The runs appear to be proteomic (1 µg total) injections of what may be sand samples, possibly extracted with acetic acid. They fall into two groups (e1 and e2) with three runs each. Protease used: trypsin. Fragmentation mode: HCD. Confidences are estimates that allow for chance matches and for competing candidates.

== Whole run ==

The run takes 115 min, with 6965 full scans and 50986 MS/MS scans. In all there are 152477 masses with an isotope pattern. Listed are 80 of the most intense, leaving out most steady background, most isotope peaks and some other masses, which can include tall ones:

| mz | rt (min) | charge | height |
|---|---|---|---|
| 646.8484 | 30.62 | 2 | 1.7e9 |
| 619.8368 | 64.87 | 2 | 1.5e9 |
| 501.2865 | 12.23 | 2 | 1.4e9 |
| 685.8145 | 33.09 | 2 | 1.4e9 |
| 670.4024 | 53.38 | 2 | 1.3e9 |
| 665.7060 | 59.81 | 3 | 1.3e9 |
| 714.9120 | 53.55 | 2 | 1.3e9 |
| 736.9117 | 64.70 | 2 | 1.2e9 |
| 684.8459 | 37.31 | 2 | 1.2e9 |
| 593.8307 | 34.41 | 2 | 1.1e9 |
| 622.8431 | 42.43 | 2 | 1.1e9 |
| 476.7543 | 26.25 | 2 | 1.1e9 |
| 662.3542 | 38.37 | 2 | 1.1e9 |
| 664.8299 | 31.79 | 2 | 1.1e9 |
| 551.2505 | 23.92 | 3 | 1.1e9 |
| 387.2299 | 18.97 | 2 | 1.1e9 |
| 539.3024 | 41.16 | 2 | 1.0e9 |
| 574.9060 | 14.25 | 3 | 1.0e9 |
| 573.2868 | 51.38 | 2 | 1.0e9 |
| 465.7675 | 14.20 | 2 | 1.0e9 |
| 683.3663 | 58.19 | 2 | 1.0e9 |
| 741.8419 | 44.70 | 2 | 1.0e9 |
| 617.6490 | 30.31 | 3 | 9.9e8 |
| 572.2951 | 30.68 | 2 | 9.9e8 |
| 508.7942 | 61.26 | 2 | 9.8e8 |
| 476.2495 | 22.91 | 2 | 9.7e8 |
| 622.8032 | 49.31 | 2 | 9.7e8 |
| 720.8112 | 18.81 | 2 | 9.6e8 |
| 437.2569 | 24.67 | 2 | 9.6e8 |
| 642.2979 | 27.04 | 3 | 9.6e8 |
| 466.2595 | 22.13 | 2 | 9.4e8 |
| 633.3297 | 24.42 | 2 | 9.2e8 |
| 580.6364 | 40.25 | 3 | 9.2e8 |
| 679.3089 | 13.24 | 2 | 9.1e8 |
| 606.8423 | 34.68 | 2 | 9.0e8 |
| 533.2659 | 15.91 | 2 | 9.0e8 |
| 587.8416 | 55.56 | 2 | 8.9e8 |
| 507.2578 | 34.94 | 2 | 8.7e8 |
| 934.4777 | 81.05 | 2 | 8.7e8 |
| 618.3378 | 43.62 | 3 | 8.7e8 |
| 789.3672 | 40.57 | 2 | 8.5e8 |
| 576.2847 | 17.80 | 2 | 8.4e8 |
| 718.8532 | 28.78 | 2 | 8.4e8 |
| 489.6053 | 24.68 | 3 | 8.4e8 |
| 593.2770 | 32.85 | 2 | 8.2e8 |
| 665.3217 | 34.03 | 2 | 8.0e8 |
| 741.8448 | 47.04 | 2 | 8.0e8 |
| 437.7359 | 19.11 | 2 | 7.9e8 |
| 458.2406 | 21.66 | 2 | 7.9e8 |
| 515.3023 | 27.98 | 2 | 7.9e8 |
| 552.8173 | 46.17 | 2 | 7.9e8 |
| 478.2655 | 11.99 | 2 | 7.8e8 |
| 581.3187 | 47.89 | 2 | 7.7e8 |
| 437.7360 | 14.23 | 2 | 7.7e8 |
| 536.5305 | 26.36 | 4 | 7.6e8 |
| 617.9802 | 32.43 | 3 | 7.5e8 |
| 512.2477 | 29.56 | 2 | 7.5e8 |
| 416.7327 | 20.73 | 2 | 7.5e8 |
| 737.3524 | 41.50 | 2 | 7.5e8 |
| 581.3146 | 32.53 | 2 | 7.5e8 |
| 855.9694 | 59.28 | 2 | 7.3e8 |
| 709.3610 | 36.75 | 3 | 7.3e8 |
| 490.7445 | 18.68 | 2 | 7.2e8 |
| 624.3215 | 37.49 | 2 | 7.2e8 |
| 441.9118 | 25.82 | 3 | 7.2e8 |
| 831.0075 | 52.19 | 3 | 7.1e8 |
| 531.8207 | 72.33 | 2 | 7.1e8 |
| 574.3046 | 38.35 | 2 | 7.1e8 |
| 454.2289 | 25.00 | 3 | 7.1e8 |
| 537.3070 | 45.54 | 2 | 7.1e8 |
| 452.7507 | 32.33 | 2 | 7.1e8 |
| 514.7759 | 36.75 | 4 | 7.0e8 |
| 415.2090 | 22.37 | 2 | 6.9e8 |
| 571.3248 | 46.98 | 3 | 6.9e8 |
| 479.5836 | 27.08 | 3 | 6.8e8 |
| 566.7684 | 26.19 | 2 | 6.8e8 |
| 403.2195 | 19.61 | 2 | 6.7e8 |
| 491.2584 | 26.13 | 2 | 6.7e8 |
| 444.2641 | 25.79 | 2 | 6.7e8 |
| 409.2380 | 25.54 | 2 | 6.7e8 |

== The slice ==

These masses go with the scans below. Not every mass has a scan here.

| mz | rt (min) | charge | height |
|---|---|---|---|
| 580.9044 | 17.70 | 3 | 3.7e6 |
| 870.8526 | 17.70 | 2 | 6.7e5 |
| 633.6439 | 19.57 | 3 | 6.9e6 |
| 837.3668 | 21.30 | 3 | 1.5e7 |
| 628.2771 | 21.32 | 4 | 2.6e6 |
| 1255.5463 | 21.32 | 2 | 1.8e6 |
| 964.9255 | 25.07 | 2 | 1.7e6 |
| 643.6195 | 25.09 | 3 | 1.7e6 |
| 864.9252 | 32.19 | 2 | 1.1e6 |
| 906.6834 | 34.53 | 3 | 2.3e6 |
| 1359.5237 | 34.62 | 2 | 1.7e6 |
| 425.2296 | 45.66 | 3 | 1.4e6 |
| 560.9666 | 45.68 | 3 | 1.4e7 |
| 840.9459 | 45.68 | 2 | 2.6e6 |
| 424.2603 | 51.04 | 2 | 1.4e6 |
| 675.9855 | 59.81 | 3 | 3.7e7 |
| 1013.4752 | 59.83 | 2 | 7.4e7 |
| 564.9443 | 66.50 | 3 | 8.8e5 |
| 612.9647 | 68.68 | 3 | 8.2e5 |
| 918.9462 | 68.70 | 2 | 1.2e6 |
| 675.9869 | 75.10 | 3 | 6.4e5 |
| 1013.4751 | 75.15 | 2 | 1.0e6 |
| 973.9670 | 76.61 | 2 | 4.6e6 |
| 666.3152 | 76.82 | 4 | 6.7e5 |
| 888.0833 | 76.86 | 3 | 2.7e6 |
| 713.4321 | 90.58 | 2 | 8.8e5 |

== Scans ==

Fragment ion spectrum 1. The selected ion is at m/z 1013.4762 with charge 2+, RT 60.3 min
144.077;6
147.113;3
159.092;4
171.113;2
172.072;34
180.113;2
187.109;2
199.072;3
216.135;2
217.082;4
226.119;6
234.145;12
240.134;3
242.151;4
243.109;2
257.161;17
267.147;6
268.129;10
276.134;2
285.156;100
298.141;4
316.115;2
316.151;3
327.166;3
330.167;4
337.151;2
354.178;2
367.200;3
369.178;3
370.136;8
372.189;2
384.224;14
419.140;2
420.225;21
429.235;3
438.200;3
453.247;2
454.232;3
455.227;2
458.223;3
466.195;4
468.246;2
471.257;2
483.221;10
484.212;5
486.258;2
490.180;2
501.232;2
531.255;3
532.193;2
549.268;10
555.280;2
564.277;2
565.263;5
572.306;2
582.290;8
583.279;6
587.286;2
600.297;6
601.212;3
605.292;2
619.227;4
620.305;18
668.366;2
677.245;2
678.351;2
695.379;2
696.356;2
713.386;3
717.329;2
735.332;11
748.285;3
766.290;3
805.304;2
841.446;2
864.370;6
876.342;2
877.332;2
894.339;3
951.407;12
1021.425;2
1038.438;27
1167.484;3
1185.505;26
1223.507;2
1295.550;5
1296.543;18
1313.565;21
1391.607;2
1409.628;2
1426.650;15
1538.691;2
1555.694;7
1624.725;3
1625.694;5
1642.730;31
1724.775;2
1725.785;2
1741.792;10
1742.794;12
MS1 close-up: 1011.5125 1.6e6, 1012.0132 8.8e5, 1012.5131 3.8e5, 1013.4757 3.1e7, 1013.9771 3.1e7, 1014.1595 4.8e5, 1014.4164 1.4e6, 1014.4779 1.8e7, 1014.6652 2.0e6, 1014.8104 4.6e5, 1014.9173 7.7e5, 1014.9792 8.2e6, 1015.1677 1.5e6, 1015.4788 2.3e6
Best hit: NGLVSEIQFSSEDAEWSK - 0.99
Assigned peaks: a2 = 144.08 | y1 = 147.11 | W immonium = 159.09 | internal GL = 171.11 | b2 = 172.07 | internal VS = 187.11 | internal SE-H2O = 199.07 | y2-H2O = 216.14 | internal SE = 217.08 | y2 = 234.15 | internal IQ = 242.15 | a3 = 257.16 | b3-H2O = 267.15 | b3-NH3 = 268.13 | internal QF = 276.13 | b3 = 285.16 | internal VSE-H2O = 298.14 | internal EDA = 316.12 | internal VSE = 316.15 | internal SEI = 330.17 | b4-NH3 = 367.20 | b4 = 384.22 | internal SSED = 419.14 | y3 = 420.23 | internal LVSE = 429.24 | b5-H2O = 453.25 | b5-NH3 = 454.23 | internal SEIQ = 458.22 | b5 = 471.26 | y4-H2O = 531.26 | y4 = 549.27 | a6 = 572.31 | b6-H2O = 582.29 | b6-NH3 = 583.28 | b6 = 600.30 | y5 = 620.31 | b7-H2O = 695.38 | b7-NH3 = 696.36 | b7 = 713.39 | y6 = 735.33 | b8 = 841.45 | y7 = 864.37 | y8 = 951.41 | y9 = 1038.44 | y10 = 1185.51 | y11-H2O = 1295.55 | y11-NH3 = 1296.54 | y11 = 1313.57 | y12-NH3 = 1409.63 | y12 = 1426.65 | y13 = 1555.69 | y14-H2O = 1624.73 | y14-NH3 = 1625.69 | y14 = 1642.73 | y15-NH3 = 1724.78 | y15-NH3 isotope = 1725.79 | y15 = 1741.79 | y15 isotope = 1742.79

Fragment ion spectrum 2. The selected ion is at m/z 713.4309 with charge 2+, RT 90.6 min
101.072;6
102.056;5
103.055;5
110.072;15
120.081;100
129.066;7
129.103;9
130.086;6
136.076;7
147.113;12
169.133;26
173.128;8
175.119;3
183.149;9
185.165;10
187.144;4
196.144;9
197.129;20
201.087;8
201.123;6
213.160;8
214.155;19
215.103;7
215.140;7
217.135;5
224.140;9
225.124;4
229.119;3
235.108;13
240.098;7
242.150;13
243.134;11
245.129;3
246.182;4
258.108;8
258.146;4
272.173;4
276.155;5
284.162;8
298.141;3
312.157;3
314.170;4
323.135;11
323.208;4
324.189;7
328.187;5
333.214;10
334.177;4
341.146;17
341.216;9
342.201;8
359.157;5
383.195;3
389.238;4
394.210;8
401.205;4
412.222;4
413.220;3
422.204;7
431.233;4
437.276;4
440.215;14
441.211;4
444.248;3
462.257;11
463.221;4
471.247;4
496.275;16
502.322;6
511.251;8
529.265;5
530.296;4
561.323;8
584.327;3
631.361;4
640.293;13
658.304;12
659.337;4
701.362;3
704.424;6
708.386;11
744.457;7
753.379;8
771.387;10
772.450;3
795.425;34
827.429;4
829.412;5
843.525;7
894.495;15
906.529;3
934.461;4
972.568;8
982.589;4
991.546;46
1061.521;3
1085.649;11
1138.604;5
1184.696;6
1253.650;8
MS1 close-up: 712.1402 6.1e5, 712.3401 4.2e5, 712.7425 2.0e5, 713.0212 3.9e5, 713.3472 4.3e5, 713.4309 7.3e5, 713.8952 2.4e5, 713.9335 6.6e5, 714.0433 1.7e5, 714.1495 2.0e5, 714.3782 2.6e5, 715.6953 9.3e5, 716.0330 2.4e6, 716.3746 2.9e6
Best hit: QLVLEVIELLEK - 0.99
Assigned peaks: a1 = 101.07 | E immonium = 102.06 | y1-H2O = 129.10 | y1-NH3 = 130.09 | y1 = 147.11 | a2 = 214.16 | b2-H2O = 224.14 | b2-NH3 = 225.12 | b2 = 242.15 | y2-H2O = 258.15 | y2 = 276.16 | b3-H2O = 323.21 | b3-NH3 = 324.19 | b3 = 341.22 | y3 = 389.24 | b4-NH3 = 437.28 | y4 = 502.32 | y5 = 631.36 | precursor-H2O 2+ = 704.42 | y6 = 744.46 | y7 = 843.53 | b8-H2O = 906.53 | y8 = 972.57 | y9 = 1085.65 | y10 = 1184.70

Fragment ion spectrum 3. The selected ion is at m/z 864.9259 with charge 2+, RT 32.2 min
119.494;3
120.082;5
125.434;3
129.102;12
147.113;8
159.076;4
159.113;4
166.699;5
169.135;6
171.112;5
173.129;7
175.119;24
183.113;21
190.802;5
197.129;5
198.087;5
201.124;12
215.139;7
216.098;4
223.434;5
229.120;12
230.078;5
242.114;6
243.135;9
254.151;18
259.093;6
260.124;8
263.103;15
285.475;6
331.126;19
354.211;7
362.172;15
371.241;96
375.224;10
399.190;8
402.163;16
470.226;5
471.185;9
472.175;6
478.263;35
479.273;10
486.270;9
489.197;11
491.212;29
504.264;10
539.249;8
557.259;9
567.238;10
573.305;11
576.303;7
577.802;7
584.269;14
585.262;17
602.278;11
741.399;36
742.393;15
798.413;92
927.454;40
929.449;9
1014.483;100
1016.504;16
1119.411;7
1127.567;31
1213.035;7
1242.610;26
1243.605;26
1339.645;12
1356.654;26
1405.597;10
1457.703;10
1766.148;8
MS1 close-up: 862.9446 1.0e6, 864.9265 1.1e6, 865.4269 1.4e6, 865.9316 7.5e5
Best hit: ISATNDLSEGPASDPVR - 0.99
Assigned peaks: internal SA = 159.08 | internal PV-CO = 169.14 | a2 = 173.13 | y1 = 175.12 | b2-H2O = 183.11 | internal PV = 197.13 | internal TN-H2O = 198.09 | b2 = 201.12 | internal TN = 216.10 | internal DL = 229.12 | internal ND = 230.08 | internal SAT-H2O = 242.11 | b3-H2O = 254.15 | internal SAT = 260.12 | internal TND = 331.13 | y3-NH3 = 354.21 | y3 = 371.24 | internal SDPV = 399.19 | internal ATND = 402.16 | b5-NH3 = 470.23 | y4 = 486.27 | y5 = 573.31 | b6-H2O = 584.27 | b6-NH3 = 585.26 | b6 = 602.28 | y7 = 741.40 | y8 = 798.41 | y9 = 927.45 | y10 = 1014.48 | y11 = 1127.57 | y12 = 1242.61 | y12 isotope = 1243.61 | y13 = 1356.65 | y14 = 1457.70

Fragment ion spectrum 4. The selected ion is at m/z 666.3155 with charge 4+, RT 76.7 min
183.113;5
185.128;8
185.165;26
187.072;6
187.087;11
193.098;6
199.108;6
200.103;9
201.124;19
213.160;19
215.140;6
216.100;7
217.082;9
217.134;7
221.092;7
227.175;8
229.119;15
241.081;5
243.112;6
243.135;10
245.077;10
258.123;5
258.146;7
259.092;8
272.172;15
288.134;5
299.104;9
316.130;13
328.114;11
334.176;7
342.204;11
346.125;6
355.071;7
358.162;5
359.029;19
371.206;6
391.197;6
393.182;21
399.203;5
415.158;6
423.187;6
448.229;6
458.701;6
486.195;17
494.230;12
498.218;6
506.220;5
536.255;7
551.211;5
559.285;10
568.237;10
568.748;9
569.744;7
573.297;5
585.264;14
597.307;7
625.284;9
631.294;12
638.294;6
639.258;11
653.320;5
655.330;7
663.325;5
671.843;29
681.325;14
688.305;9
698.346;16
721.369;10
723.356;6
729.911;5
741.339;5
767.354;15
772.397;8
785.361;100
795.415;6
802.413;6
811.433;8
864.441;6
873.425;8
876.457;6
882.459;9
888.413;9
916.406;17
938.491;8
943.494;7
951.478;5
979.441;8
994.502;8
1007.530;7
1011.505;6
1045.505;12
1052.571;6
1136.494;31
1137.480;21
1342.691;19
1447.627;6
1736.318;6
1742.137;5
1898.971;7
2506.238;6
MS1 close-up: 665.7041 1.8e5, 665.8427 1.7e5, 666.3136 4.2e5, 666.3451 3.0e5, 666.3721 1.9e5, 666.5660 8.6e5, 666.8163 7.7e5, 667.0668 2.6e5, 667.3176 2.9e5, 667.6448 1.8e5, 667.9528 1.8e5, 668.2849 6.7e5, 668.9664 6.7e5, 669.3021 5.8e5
Best hit: ADGNQVILAWEESIGYMPGHTMDK - 0.99
Assigned peaks: b2 = 187.07 | a3 = 216.10 | internal SIG = 258.15 | internal EES-H2O = 328.11 | internal IGY = 334.18 | internal EES = 346.13 | internal LAW = 371.21 | y3 = 393.18 | internal GNQV = 399.20 | internal DGNQ = 415.16 | y8 2+ = 458.70 | b5 = 486.20 | y4 = 494.23 | b6-NH3 = 568.24 | y10 2+ = 568.75 | b6 = 585.26 | y11 2+ = 625.28 | y5 = 631.29 | internal PGHTMD = 639.26 | b7-NH3 = 681.33 | y6 = 688.31 | b7 = 698.35 | y7-H2O = 767.35 | y7 = 785.36 | b8 = 811.43 | b9 = 882.46 | y8 = 916.41 | y10 = 1136.49 | y13-H2O = 1447.63

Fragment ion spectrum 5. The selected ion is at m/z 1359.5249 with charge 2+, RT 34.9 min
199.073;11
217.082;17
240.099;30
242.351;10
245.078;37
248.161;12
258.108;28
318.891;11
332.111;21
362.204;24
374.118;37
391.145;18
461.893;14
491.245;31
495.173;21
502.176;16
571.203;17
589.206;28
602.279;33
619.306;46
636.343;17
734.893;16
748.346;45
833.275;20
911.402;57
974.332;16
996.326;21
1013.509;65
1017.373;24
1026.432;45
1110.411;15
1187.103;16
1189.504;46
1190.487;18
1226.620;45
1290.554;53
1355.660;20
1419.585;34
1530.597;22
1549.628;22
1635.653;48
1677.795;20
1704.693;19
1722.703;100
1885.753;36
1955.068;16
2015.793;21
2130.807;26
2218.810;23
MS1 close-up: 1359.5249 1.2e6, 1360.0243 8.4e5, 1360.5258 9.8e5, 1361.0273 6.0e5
Best hit: DEEQSDEYSSEETYDYEQENTK - 0.99
Assigned peaks: a2 = 217.08 | internal EQ-H2O = 240.10 | b2 = 245.08 | y2 = 248.16 | internal EQ = 258.11 | y3 = 362.20 | b3 = 374.12 | y4 = 491.25 | internal SDEY = 495.17 | b4 = 502.18 | b5-H2O = 571.20 | b5 = 589.21 | y5-NH3 = 602.28 | y5 = 619.31 | y6 = 748.35 | b7 = 833.28 | y7 = 911.40 | b8 = 996.33 | y8 = 1026.43 | y9 = 1189.50 | y10 = 1290.55 | y11 = 1419.59 | y12-H2O = 1530.60 | y13 = 1635.65 | y14-H2O = 1704.69 | y14 = 1722.70 | y15 = 1885.75

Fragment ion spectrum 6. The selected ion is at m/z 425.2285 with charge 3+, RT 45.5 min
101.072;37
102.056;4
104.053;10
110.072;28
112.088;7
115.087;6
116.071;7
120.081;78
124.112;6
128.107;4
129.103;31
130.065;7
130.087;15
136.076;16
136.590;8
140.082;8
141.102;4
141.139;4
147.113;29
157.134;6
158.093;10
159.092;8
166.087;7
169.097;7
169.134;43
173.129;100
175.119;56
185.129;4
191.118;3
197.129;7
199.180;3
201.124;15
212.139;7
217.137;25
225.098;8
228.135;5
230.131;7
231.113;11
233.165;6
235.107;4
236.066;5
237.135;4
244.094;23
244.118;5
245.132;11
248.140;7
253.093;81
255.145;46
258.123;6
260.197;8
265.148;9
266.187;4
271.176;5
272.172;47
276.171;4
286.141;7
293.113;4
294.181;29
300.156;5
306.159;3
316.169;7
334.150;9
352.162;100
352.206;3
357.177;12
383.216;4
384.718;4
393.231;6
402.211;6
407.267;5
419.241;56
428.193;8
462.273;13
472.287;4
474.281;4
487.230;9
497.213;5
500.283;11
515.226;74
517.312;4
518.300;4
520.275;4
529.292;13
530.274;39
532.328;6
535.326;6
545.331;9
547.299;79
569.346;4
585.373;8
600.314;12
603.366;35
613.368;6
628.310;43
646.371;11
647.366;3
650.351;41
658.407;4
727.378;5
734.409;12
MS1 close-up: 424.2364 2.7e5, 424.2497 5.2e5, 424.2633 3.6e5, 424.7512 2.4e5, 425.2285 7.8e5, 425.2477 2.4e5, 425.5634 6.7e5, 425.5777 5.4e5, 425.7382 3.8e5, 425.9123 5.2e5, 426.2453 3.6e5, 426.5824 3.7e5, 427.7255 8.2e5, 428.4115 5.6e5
Best hit: DHVYLVQFPR - 0.99
Assigned peaks: Q immonium = 101.07 | H immonium = 110.07 | R-NH3 immonium = 112.09 | F immonium = 120.08 | Y immonium = 136.08 | y2 2+ = 136.59 | y1-NH3 = 158.09 | y1 = 175.12 | a2 = 225.10 | internal VQ = 228.14 | internal HV = 237.14 | b2 = 253.09 | y2-NH3 = 255.15 | y2 = 272.17 | b3-H2O = 334.15 | b3 = 352.16 | y3-NH3 = 402.21 | y3 = 419.24 | a4 = 487.23 | b4-H2O = 497.21 | b4 = 515.23 | y4-H2O = 529.29 | y4-NH3 = 530.27 | y4 = 547.30 | a5 = 600.31 | b5 = 628.31 | y5 = 646.37 | b6 = 727.38

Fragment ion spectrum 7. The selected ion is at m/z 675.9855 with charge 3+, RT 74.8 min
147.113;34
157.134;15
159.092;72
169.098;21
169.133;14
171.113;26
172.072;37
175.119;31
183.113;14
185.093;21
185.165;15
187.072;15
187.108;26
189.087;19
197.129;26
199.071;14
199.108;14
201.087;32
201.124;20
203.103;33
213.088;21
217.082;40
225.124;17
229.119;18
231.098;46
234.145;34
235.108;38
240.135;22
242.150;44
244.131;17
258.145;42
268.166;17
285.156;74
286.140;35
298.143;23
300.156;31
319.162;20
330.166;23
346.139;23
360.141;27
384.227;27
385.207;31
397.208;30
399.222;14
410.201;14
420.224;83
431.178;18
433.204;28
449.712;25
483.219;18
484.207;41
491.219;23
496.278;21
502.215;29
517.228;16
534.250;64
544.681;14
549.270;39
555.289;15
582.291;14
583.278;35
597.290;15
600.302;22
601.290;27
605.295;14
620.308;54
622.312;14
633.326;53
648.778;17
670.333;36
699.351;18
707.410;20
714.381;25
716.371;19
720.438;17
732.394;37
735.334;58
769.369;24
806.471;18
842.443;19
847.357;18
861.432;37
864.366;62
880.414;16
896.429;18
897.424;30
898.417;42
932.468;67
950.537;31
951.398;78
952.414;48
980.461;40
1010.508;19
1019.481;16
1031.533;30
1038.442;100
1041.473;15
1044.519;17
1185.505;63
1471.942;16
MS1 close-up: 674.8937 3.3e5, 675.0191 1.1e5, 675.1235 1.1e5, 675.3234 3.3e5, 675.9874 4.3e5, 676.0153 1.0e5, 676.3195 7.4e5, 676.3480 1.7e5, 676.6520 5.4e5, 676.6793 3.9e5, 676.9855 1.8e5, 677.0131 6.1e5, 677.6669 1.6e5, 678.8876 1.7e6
Same neutral mass as scan 1, in a different charge state, but 14 min later. Recurring here: scan 1's y3, y4, y5, y6, y7, y8, y9 and y10.
Best hit: NGLVSEIQFSSEDAEWSK - 0.99
Assigned peaks: y1 = 147.11 | W immonium = 159.09 | b2 = 172.07 | y2 = 234.15 | b3 = 285.16 | internal SEI = 330.17 | b4 = 384.23 | y3 = 420.22 | y4 = 549.27 | b6-H2O = 582.29 | b6-NH3 = 583.28 | b6 = 600.30 | y5 = 620.31 | y11-NH3 2+ = 648.78 | y6 = 735.33 | y7-NH3 = 847.36 | y7 = 864.37 | y8 = 951.40 | y9 = 1038.44 | y10 = 1185.51

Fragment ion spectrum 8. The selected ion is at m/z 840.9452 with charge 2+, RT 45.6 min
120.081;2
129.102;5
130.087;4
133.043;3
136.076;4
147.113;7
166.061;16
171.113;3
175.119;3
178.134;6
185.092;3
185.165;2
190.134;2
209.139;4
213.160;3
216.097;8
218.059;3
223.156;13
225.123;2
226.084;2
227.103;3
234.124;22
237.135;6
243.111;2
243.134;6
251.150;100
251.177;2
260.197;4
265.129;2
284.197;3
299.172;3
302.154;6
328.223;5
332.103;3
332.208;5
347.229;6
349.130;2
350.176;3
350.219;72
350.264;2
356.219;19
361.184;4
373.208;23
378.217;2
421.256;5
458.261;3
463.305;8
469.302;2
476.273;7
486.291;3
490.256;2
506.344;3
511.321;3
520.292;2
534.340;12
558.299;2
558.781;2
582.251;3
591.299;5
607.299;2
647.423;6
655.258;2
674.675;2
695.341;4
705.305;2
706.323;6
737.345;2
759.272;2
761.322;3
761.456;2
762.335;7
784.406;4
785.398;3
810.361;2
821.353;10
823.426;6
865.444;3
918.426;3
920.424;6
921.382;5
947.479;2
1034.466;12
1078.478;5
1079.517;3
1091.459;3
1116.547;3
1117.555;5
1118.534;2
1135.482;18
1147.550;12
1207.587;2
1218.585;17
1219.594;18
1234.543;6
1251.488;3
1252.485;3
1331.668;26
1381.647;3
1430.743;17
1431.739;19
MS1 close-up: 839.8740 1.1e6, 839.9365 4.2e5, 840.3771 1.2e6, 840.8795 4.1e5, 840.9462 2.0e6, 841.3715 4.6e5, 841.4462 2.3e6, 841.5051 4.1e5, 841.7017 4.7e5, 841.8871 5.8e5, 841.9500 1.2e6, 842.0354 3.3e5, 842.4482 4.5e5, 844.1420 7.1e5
Best hit: LHVIALNVDDDESIK - 0.99
Assigned peaks: y1-H2O = 129.10 | y1-NH3 = 130.09 | y1 = 147.11 | internal VI-CO = 185.17 | internal HV-CO = 209.14 | internal VI = 213.16 | a2 = 223.16 | internal HV = 237.14 | b2 = 251.15 | y2 = 260.20 | internal VIA = 284.20 | internal ALN = 299.17 | b3-H2O = 332.21 | y3 = 347.23 | b3 = 350.22 | internal HVIA = 421.26 | y4-H2O = 458.26 | b4 = 463.31 | y4 = 476.27 | a5 = 506.34 | b5 = 534.34 | y5 = 591.30 | b6 = 647.42 | y6 = 706.32 | y14 2+ = 784.41 | y7 = 821.35 | y8 = 920.42 | y9 = 1034.47 | y10 = 1147.55 | y11 = 1218.59 | y11 isotope = 1219.59 | y12 = 1331.67 | y13 = 1430.74 | y13 isotope = 1431.74

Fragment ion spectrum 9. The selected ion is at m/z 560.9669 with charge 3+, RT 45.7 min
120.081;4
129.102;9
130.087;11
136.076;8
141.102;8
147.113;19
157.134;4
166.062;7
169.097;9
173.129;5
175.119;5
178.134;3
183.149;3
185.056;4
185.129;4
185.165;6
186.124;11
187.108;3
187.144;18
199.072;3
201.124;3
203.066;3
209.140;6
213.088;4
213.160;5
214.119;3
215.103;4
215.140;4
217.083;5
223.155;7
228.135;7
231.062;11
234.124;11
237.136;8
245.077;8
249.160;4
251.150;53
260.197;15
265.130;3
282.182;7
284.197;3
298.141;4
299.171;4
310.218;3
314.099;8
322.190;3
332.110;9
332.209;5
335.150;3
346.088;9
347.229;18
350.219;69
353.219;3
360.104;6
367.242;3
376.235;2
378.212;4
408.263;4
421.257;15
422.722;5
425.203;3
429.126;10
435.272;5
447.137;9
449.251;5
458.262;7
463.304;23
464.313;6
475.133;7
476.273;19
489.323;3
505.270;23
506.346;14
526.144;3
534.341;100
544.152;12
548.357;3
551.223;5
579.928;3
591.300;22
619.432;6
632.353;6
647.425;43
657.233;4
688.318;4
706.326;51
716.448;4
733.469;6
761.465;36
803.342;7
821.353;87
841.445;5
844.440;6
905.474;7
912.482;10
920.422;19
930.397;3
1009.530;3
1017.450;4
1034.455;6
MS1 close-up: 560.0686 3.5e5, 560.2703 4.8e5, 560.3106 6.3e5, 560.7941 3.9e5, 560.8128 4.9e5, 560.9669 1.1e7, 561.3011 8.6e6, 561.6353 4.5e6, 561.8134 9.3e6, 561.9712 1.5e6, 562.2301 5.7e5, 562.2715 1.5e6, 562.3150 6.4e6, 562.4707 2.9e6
The same neutral mass as scan 8, at another charge and at about the same time. Recurring here: that scan's y1, y2, y3, y4, y5, y6, y7 and y8.
Best hit: LHVIALNVDDDESIK - 0.99
Assigned peaks: y1-H2O = 129.10 | y1-NH3 = 130.09 | y1 = 147.11 | internal IA-CO = 157.13 | internal SI-CO = 173.13 | internal IA = 185.13 | internal VI-CO = 185.17 | internal NV-CO = 186.12 | internal VD-CO = 187.11 | internal ES-H2O = 199.07 | internal SI = 201.12 | internal DD-CO = 203.07 | internal HV-CO = 209.14 | internal VI = 213.16 | internal NV = 214.12 | internal VD = 215.10 | internal ES = 217.08 | a2 = 223.16 | internal LN = 228.14 | internal DD = 231.06 | internal HV = 237.14 | internal DE = 245.08 | b2 = 251.15 | y2 = 260.20 | internal VIA = 284.20 | internal ALN = 299.17 | internal DES-H2O = 314.10 | internal DES = 332.11 | b3-H2O = 332.21 | internal DDD = 346.09 | y3 = 347.23 | b3 = 350.22 | internal DDE = 360.10 | internal HVIA = 421.26 | internal DDES = 447.14 | y4-H2O = 458.26 | b4 = 463.30 | internal DDDE = 475.13 | y4 = 476.27 | a5 = 506.35 | b5 = 534.34 | y5 = 591.30 | a6 = 619.43 | b6 = 647.43 | y6-H2O = 688.32 | y6 = 706.33 | a7 = 733.47 | b7 = 761.47 | y7-H2O = 803.34 | y7 = 821.35 | y8 = 920.42

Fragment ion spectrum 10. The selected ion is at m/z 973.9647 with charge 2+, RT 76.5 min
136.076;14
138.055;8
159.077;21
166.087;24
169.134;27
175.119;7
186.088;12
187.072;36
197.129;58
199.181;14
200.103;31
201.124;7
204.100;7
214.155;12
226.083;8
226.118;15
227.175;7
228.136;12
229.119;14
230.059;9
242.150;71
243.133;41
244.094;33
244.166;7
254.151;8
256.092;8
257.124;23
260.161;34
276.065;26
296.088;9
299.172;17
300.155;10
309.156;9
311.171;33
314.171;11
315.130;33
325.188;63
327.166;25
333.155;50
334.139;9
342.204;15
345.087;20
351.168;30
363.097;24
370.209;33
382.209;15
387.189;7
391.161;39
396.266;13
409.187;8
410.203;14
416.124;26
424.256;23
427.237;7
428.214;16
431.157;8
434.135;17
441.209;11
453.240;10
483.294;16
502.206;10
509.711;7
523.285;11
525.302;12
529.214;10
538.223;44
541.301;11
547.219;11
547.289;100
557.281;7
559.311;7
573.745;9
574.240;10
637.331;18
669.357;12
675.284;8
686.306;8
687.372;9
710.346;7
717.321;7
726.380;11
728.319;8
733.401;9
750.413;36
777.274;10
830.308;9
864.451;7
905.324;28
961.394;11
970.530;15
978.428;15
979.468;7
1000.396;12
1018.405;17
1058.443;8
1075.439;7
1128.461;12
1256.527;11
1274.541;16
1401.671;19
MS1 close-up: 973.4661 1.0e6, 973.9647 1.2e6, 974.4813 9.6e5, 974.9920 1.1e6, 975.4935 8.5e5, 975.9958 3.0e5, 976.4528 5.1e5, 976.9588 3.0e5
Best hit: C[Carbamidomethyl]DSALDDAGLGAQLIDAQI at M+1 - 0.99
Assigned peaks: internal GLG = 228.14 | y2-H2O = 242.15 | y2-NH3 = 243.13 | internal DAG = 244.09 | internal GAQ = 257.12 | y2 = 260.16 | b2 = 276.07 | internal AGLG = 299.17 | internal ALD = 300.16 | y3-NH3 = 314.17 | internal DAQ = 315.13 | internal LID = 342.20 | b3-H2O = 345.09 | b3 = 363.10 | internal LGAQ = 370.21 | internal DSAL = 387.19 | b4-H2O = 416.12 | y4-H2O = 428.21 | b4 = 434.14 | y5-H2O = 541.30 | b5 = 547.22 | y5 = 559.31 | b7 = 777.27 | b9 = 905.32 | b11 = 1075.44 | b12-H2O = 1128.46 | b13-H2O = 1256.53 | b13 = 1274.54

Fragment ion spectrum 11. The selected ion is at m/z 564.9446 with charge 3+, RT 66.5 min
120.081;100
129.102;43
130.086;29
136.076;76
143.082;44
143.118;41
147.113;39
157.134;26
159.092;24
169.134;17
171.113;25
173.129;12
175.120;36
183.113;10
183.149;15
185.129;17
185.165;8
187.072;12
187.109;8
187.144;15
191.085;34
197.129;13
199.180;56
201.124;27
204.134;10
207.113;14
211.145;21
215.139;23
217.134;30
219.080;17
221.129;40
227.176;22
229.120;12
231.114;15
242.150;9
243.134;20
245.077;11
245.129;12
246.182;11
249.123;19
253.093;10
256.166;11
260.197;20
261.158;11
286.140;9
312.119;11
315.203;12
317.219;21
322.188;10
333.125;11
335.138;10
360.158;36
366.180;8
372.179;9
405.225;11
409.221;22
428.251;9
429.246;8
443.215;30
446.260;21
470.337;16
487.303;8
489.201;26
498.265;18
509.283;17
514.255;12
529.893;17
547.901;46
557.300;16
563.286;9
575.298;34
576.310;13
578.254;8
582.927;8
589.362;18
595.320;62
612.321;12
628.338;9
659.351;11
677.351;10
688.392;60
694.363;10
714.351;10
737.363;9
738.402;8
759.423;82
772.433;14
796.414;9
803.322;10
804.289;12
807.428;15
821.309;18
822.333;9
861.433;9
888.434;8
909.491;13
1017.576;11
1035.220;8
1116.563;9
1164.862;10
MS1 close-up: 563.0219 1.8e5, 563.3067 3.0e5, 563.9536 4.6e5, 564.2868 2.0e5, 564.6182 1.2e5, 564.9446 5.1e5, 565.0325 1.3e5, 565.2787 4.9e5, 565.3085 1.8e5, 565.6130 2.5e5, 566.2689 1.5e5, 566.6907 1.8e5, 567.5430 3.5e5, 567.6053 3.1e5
Best hit: SMNPFDEIALEEAVK - 0.99
Assigned peaks: F immonium = 120.08 | y1-H2O = 129.10 | y1-NH3 = 130.09 | y1 = 147.11 | a2 = 191.09 | b2 = 219.08 | y2 = 246.18 | y3 = 317.22 | b3 = 333.13 | internal PFD = 360.16 | internal LEE = 372.18 | y4-H2O = 428.25 | internal ALEE = 443.22 | y4 = 446.26 | internal PFDE = 489.20 | y5-H2O = 557.30 | y5 = 575.30 | y6 = 688.39 | y7 = 759.42 | b7-NH3 = 804.29 | b7 = 821.31 | y10 = 1116.56

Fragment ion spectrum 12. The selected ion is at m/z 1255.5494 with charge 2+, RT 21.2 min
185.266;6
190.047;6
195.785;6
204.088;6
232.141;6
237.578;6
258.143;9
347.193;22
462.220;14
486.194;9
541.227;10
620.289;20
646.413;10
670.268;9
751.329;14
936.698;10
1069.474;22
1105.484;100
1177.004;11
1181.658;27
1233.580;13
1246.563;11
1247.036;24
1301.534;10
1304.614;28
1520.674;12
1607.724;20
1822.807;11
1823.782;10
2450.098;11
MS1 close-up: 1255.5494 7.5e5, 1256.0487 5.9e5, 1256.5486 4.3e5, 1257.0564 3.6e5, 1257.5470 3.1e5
Best hit: ASVDGEESQSTDAKPQEMSADAEK - 0.99
Assigned peaks: b3 = 258.14 | y3 = 347.19 | y4 = 462.22 | b6-H2O = 541.23 | y6 = 620.29 | b7-H2O = 670.27 | y7 = 751.33 | y10 = 1105.48 | y11 = 1233.58 | precursor-NH3 2+ = 1247.04 | y12 = 1304.61 | y15 = 1607.72 | y17 = 1822.81

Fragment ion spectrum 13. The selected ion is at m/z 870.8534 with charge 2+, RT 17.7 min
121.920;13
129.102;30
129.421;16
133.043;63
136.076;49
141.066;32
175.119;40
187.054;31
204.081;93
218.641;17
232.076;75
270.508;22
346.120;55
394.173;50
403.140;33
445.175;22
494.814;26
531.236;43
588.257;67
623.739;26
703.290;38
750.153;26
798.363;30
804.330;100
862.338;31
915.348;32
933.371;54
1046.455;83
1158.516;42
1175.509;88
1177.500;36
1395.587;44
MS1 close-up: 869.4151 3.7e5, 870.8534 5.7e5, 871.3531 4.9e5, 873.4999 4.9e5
Best hit: C[Carbamidomethyl]ANGYELETDGHSC[Carbamidomethyl]K - 0.99
Assigned peaks: y1-H2O = 129.10 | a1 = 133.04 | Y immonium = 136.08 | a2 = 204.08 | b2 = 232.08 | b3 = 346.12 | y3 = 394.17 | b4 = 403.14 | y4 = 531.24 | y5 = 588.26 | y6 = 703.29 | y7 = 804.33 | precursor-NH3 2+ = 862.34 | y8-H2O = 915.35 | y8 = 933.37 | y9 = 1046.46 | y10 = 1175.51 | y12 = 1395.59

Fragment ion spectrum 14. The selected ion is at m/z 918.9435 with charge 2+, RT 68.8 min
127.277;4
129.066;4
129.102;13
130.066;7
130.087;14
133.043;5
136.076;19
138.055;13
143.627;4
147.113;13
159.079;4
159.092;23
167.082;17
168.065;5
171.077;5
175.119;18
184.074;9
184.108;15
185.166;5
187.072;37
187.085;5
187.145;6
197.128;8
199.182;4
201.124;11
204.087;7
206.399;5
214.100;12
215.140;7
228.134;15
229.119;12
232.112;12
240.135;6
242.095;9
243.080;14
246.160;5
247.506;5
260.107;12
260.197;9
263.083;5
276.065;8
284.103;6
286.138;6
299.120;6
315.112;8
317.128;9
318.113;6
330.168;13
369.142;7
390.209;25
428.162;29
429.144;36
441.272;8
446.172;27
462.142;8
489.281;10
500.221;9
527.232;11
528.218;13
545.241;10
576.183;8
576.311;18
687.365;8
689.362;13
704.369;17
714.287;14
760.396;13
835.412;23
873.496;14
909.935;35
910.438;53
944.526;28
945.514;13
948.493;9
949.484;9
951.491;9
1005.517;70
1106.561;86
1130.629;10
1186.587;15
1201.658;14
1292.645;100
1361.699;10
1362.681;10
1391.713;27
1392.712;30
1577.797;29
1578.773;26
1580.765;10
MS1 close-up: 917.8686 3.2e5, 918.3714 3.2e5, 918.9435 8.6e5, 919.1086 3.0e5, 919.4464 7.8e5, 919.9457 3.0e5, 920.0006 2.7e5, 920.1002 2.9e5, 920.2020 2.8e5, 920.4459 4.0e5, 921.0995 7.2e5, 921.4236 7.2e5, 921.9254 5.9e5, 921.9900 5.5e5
Best hit: QMGEVWTGLMQSVGASR - 0.99
Assigned peaks: internal GA = 129.07 | W immonium = 159.09 | y1 = 175.12 | internal GE = 187.07 | internal EV-CO = 201.12 | internal VGA = 228.13 | internal EV = 229.12 | a2 = 232.11 | b2-H2O = 242.10 | b2-NH3 = 243.08 | b2 = 260.11 | internal GEV = 286.14 | b3-H2O = 299.12 | b3 = 317.13 | internal MGE = 318.11 | y4 = 390.21 | b4-H2O = 428.16 | b4-NH3 = 429.14 | b4 = 446.17 | y5 = 489.28 | b5-H2O = 527.23 | b5-NH3 = 528.22 | b5 = 545.24 | y6 = 576.31 | y7 = 704.37 | b6-NH3 = 714.29 | y8 = 835.41 | precursor-H2O 2+ = 909.94 | precursor-H2O 2+ isotope = 910.44 | y9 = 948.49 | y10 = 1005.52 | y11 = 1106.56 | y12 = 1292.65 | y13 = 1391.71 | y13 isotope = 1392.71

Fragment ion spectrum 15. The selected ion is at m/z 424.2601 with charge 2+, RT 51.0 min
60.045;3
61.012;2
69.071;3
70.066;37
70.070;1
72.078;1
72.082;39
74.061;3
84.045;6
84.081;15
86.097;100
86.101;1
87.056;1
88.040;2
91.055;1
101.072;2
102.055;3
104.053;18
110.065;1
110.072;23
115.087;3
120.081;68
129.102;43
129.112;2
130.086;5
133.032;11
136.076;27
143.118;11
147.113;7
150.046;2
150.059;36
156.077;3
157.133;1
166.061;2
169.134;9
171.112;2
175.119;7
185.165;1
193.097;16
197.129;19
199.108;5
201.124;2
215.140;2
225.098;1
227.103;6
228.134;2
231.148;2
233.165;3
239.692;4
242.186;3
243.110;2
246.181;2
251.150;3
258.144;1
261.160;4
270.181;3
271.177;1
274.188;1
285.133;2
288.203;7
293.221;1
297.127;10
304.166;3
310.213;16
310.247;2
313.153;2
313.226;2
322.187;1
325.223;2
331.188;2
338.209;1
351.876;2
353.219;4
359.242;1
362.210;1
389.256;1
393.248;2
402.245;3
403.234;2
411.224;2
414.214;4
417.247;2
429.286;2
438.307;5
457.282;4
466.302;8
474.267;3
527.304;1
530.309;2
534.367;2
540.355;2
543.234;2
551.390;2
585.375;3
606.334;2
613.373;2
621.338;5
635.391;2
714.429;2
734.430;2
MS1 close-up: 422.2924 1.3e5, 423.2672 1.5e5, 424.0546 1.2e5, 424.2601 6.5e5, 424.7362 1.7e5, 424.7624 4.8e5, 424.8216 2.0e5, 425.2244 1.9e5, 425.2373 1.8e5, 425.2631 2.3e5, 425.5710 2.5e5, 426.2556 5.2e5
Best hit: KIVPFIM - 0.75
Assigned peaks: P immonium = 70.07 | V immonium = 72.08 | K-NH3 immonium = 84.08 | L/I immonium = 86.10 | M immonium = 104.05 | F immonium = 120.08 | y1 = 150.06 | internal VP-CO = 169.13 | internal VP = 197.13 | internal FI-CO = 233.17 | b2 = 242.19 | internal FI = 261.16 | internal IVP = 310.21 | b4 = 438.31 | internal IVPF = 457.28 | b5 = 585.38 | y5 = 606.33

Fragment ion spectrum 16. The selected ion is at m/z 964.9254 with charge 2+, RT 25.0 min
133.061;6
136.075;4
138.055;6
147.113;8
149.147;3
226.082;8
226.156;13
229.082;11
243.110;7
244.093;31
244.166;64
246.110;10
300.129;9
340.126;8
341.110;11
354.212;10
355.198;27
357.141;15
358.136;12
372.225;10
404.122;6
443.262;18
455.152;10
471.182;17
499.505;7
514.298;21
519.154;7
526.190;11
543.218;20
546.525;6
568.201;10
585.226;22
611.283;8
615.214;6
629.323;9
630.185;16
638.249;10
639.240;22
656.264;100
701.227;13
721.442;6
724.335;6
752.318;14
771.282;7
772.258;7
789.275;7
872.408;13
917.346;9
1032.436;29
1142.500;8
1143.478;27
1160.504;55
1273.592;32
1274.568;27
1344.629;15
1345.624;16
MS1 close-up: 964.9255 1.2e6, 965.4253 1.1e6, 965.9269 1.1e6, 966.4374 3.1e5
Best hit: [Acetyl]-ADQNNAIQC[Carbamidomethyl]DQDAAQPK - 0.99
Assigned peaks: y1 = 147.11 | y2-H2O = 226.16 | b2 = 229.08 | internal QN = 243.11 | internal DQ = 244.09 | y2 = 244.17 | internal NNA = 300.13 | y3-H2O = 354.21 | y3-NH3 = 355.20 | b3 = 357.14 | internal DQN = 358.14 | y3 = 372.23 | internal QC[Carbamidomethyl]D = 404.12 | y4 = 443.26 | b4 = 471.18 | y5 = 514.30 | internal C[Carbamidomethyl]DQD = 519.15 | b5-NH3 = 568.20 | b5 = 585.23 | y6 = 629.32 | b6-H2O = 638.25 | b6-NH3 = 639.24 | b6 = 656.26 | b7-NH3 = 752.32 | y8 = 872.41 | y9 = 1032.44 | y10-H2O = 1142.50 | y10-NH3 = 1143.48 | y10 = 1160.50 | y11 = 1273.59 | y12 = 1344.63 | y12 isotope = 1345.62

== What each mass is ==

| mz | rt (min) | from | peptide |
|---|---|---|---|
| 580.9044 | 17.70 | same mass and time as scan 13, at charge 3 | C[Carbamidomethyl]ANGYELETDGHSC[Carbamidomethyl]K |
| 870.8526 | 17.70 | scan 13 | C[Carbamidomethyl]ANGYELETDGHSC[Carbamidomethyl]K |
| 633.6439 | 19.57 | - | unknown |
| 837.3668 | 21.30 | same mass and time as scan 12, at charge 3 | ASVDGEESQSTDAKPQEMSADAEK |
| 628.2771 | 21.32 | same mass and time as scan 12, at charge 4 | ASVDGEESQSTDAKPQEMSADAEK |
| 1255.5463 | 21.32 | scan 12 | ASVDGEESQSTDAKPQEMSADAEK |
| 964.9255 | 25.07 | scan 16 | [Acetyl]-ADQNNAIQC[Carbamidomethyl]DQDAAQPK |
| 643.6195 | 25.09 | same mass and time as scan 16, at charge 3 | [Acetyl]-ADQNNAIQC[Carbamidomethyl]DQDAAQPK |
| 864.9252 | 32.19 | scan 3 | ISATNDLSEGPASDPVR |
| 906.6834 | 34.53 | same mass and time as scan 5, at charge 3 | DEEQSDEYSSEETYDYEQENTK |
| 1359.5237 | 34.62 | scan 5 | DEEQSDEYSSEETYDYEQENTK |
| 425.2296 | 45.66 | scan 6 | DHVYLVQFPR |
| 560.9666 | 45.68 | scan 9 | LHVIALNVDDDESIK |
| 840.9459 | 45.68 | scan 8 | LHVIALNVDDDESIK |
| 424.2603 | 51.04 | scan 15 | KIVPFIM (uncertain) |
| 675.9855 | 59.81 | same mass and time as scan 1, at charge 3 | NGLVSEIQFSSEDAEWSK |
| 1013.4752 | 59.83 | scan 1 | NGLVSEIQFSSEDAEWSK |
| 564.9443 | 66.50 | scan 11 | SMNPFDEIALEEAVK |
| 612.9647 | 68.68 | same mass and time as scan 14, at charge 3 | QMGEVWTGLMQSVGASR |
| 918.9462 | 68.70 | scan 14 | QMGEVWTGLMQSVGASR |
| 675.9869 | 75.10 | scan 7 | NGLVSEIQFSSEDAEWSK |
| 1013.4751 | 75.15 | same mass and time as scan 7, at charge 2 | NGLVSEIQFSSEDAEWSK |
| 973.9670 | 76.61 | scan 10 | C[Carbamidomethyl]DSALDDAGLGAQLIDAQI at M+1 |
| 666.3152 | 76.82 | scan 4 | ADGNQVILAWEESIGYMPGHTMDK |
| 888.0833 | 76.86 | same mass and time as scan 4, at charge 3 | ADGNQVILAWEESIGYMPGHTMDK |
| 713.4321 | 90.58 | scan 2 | QLVLEVIELLEK |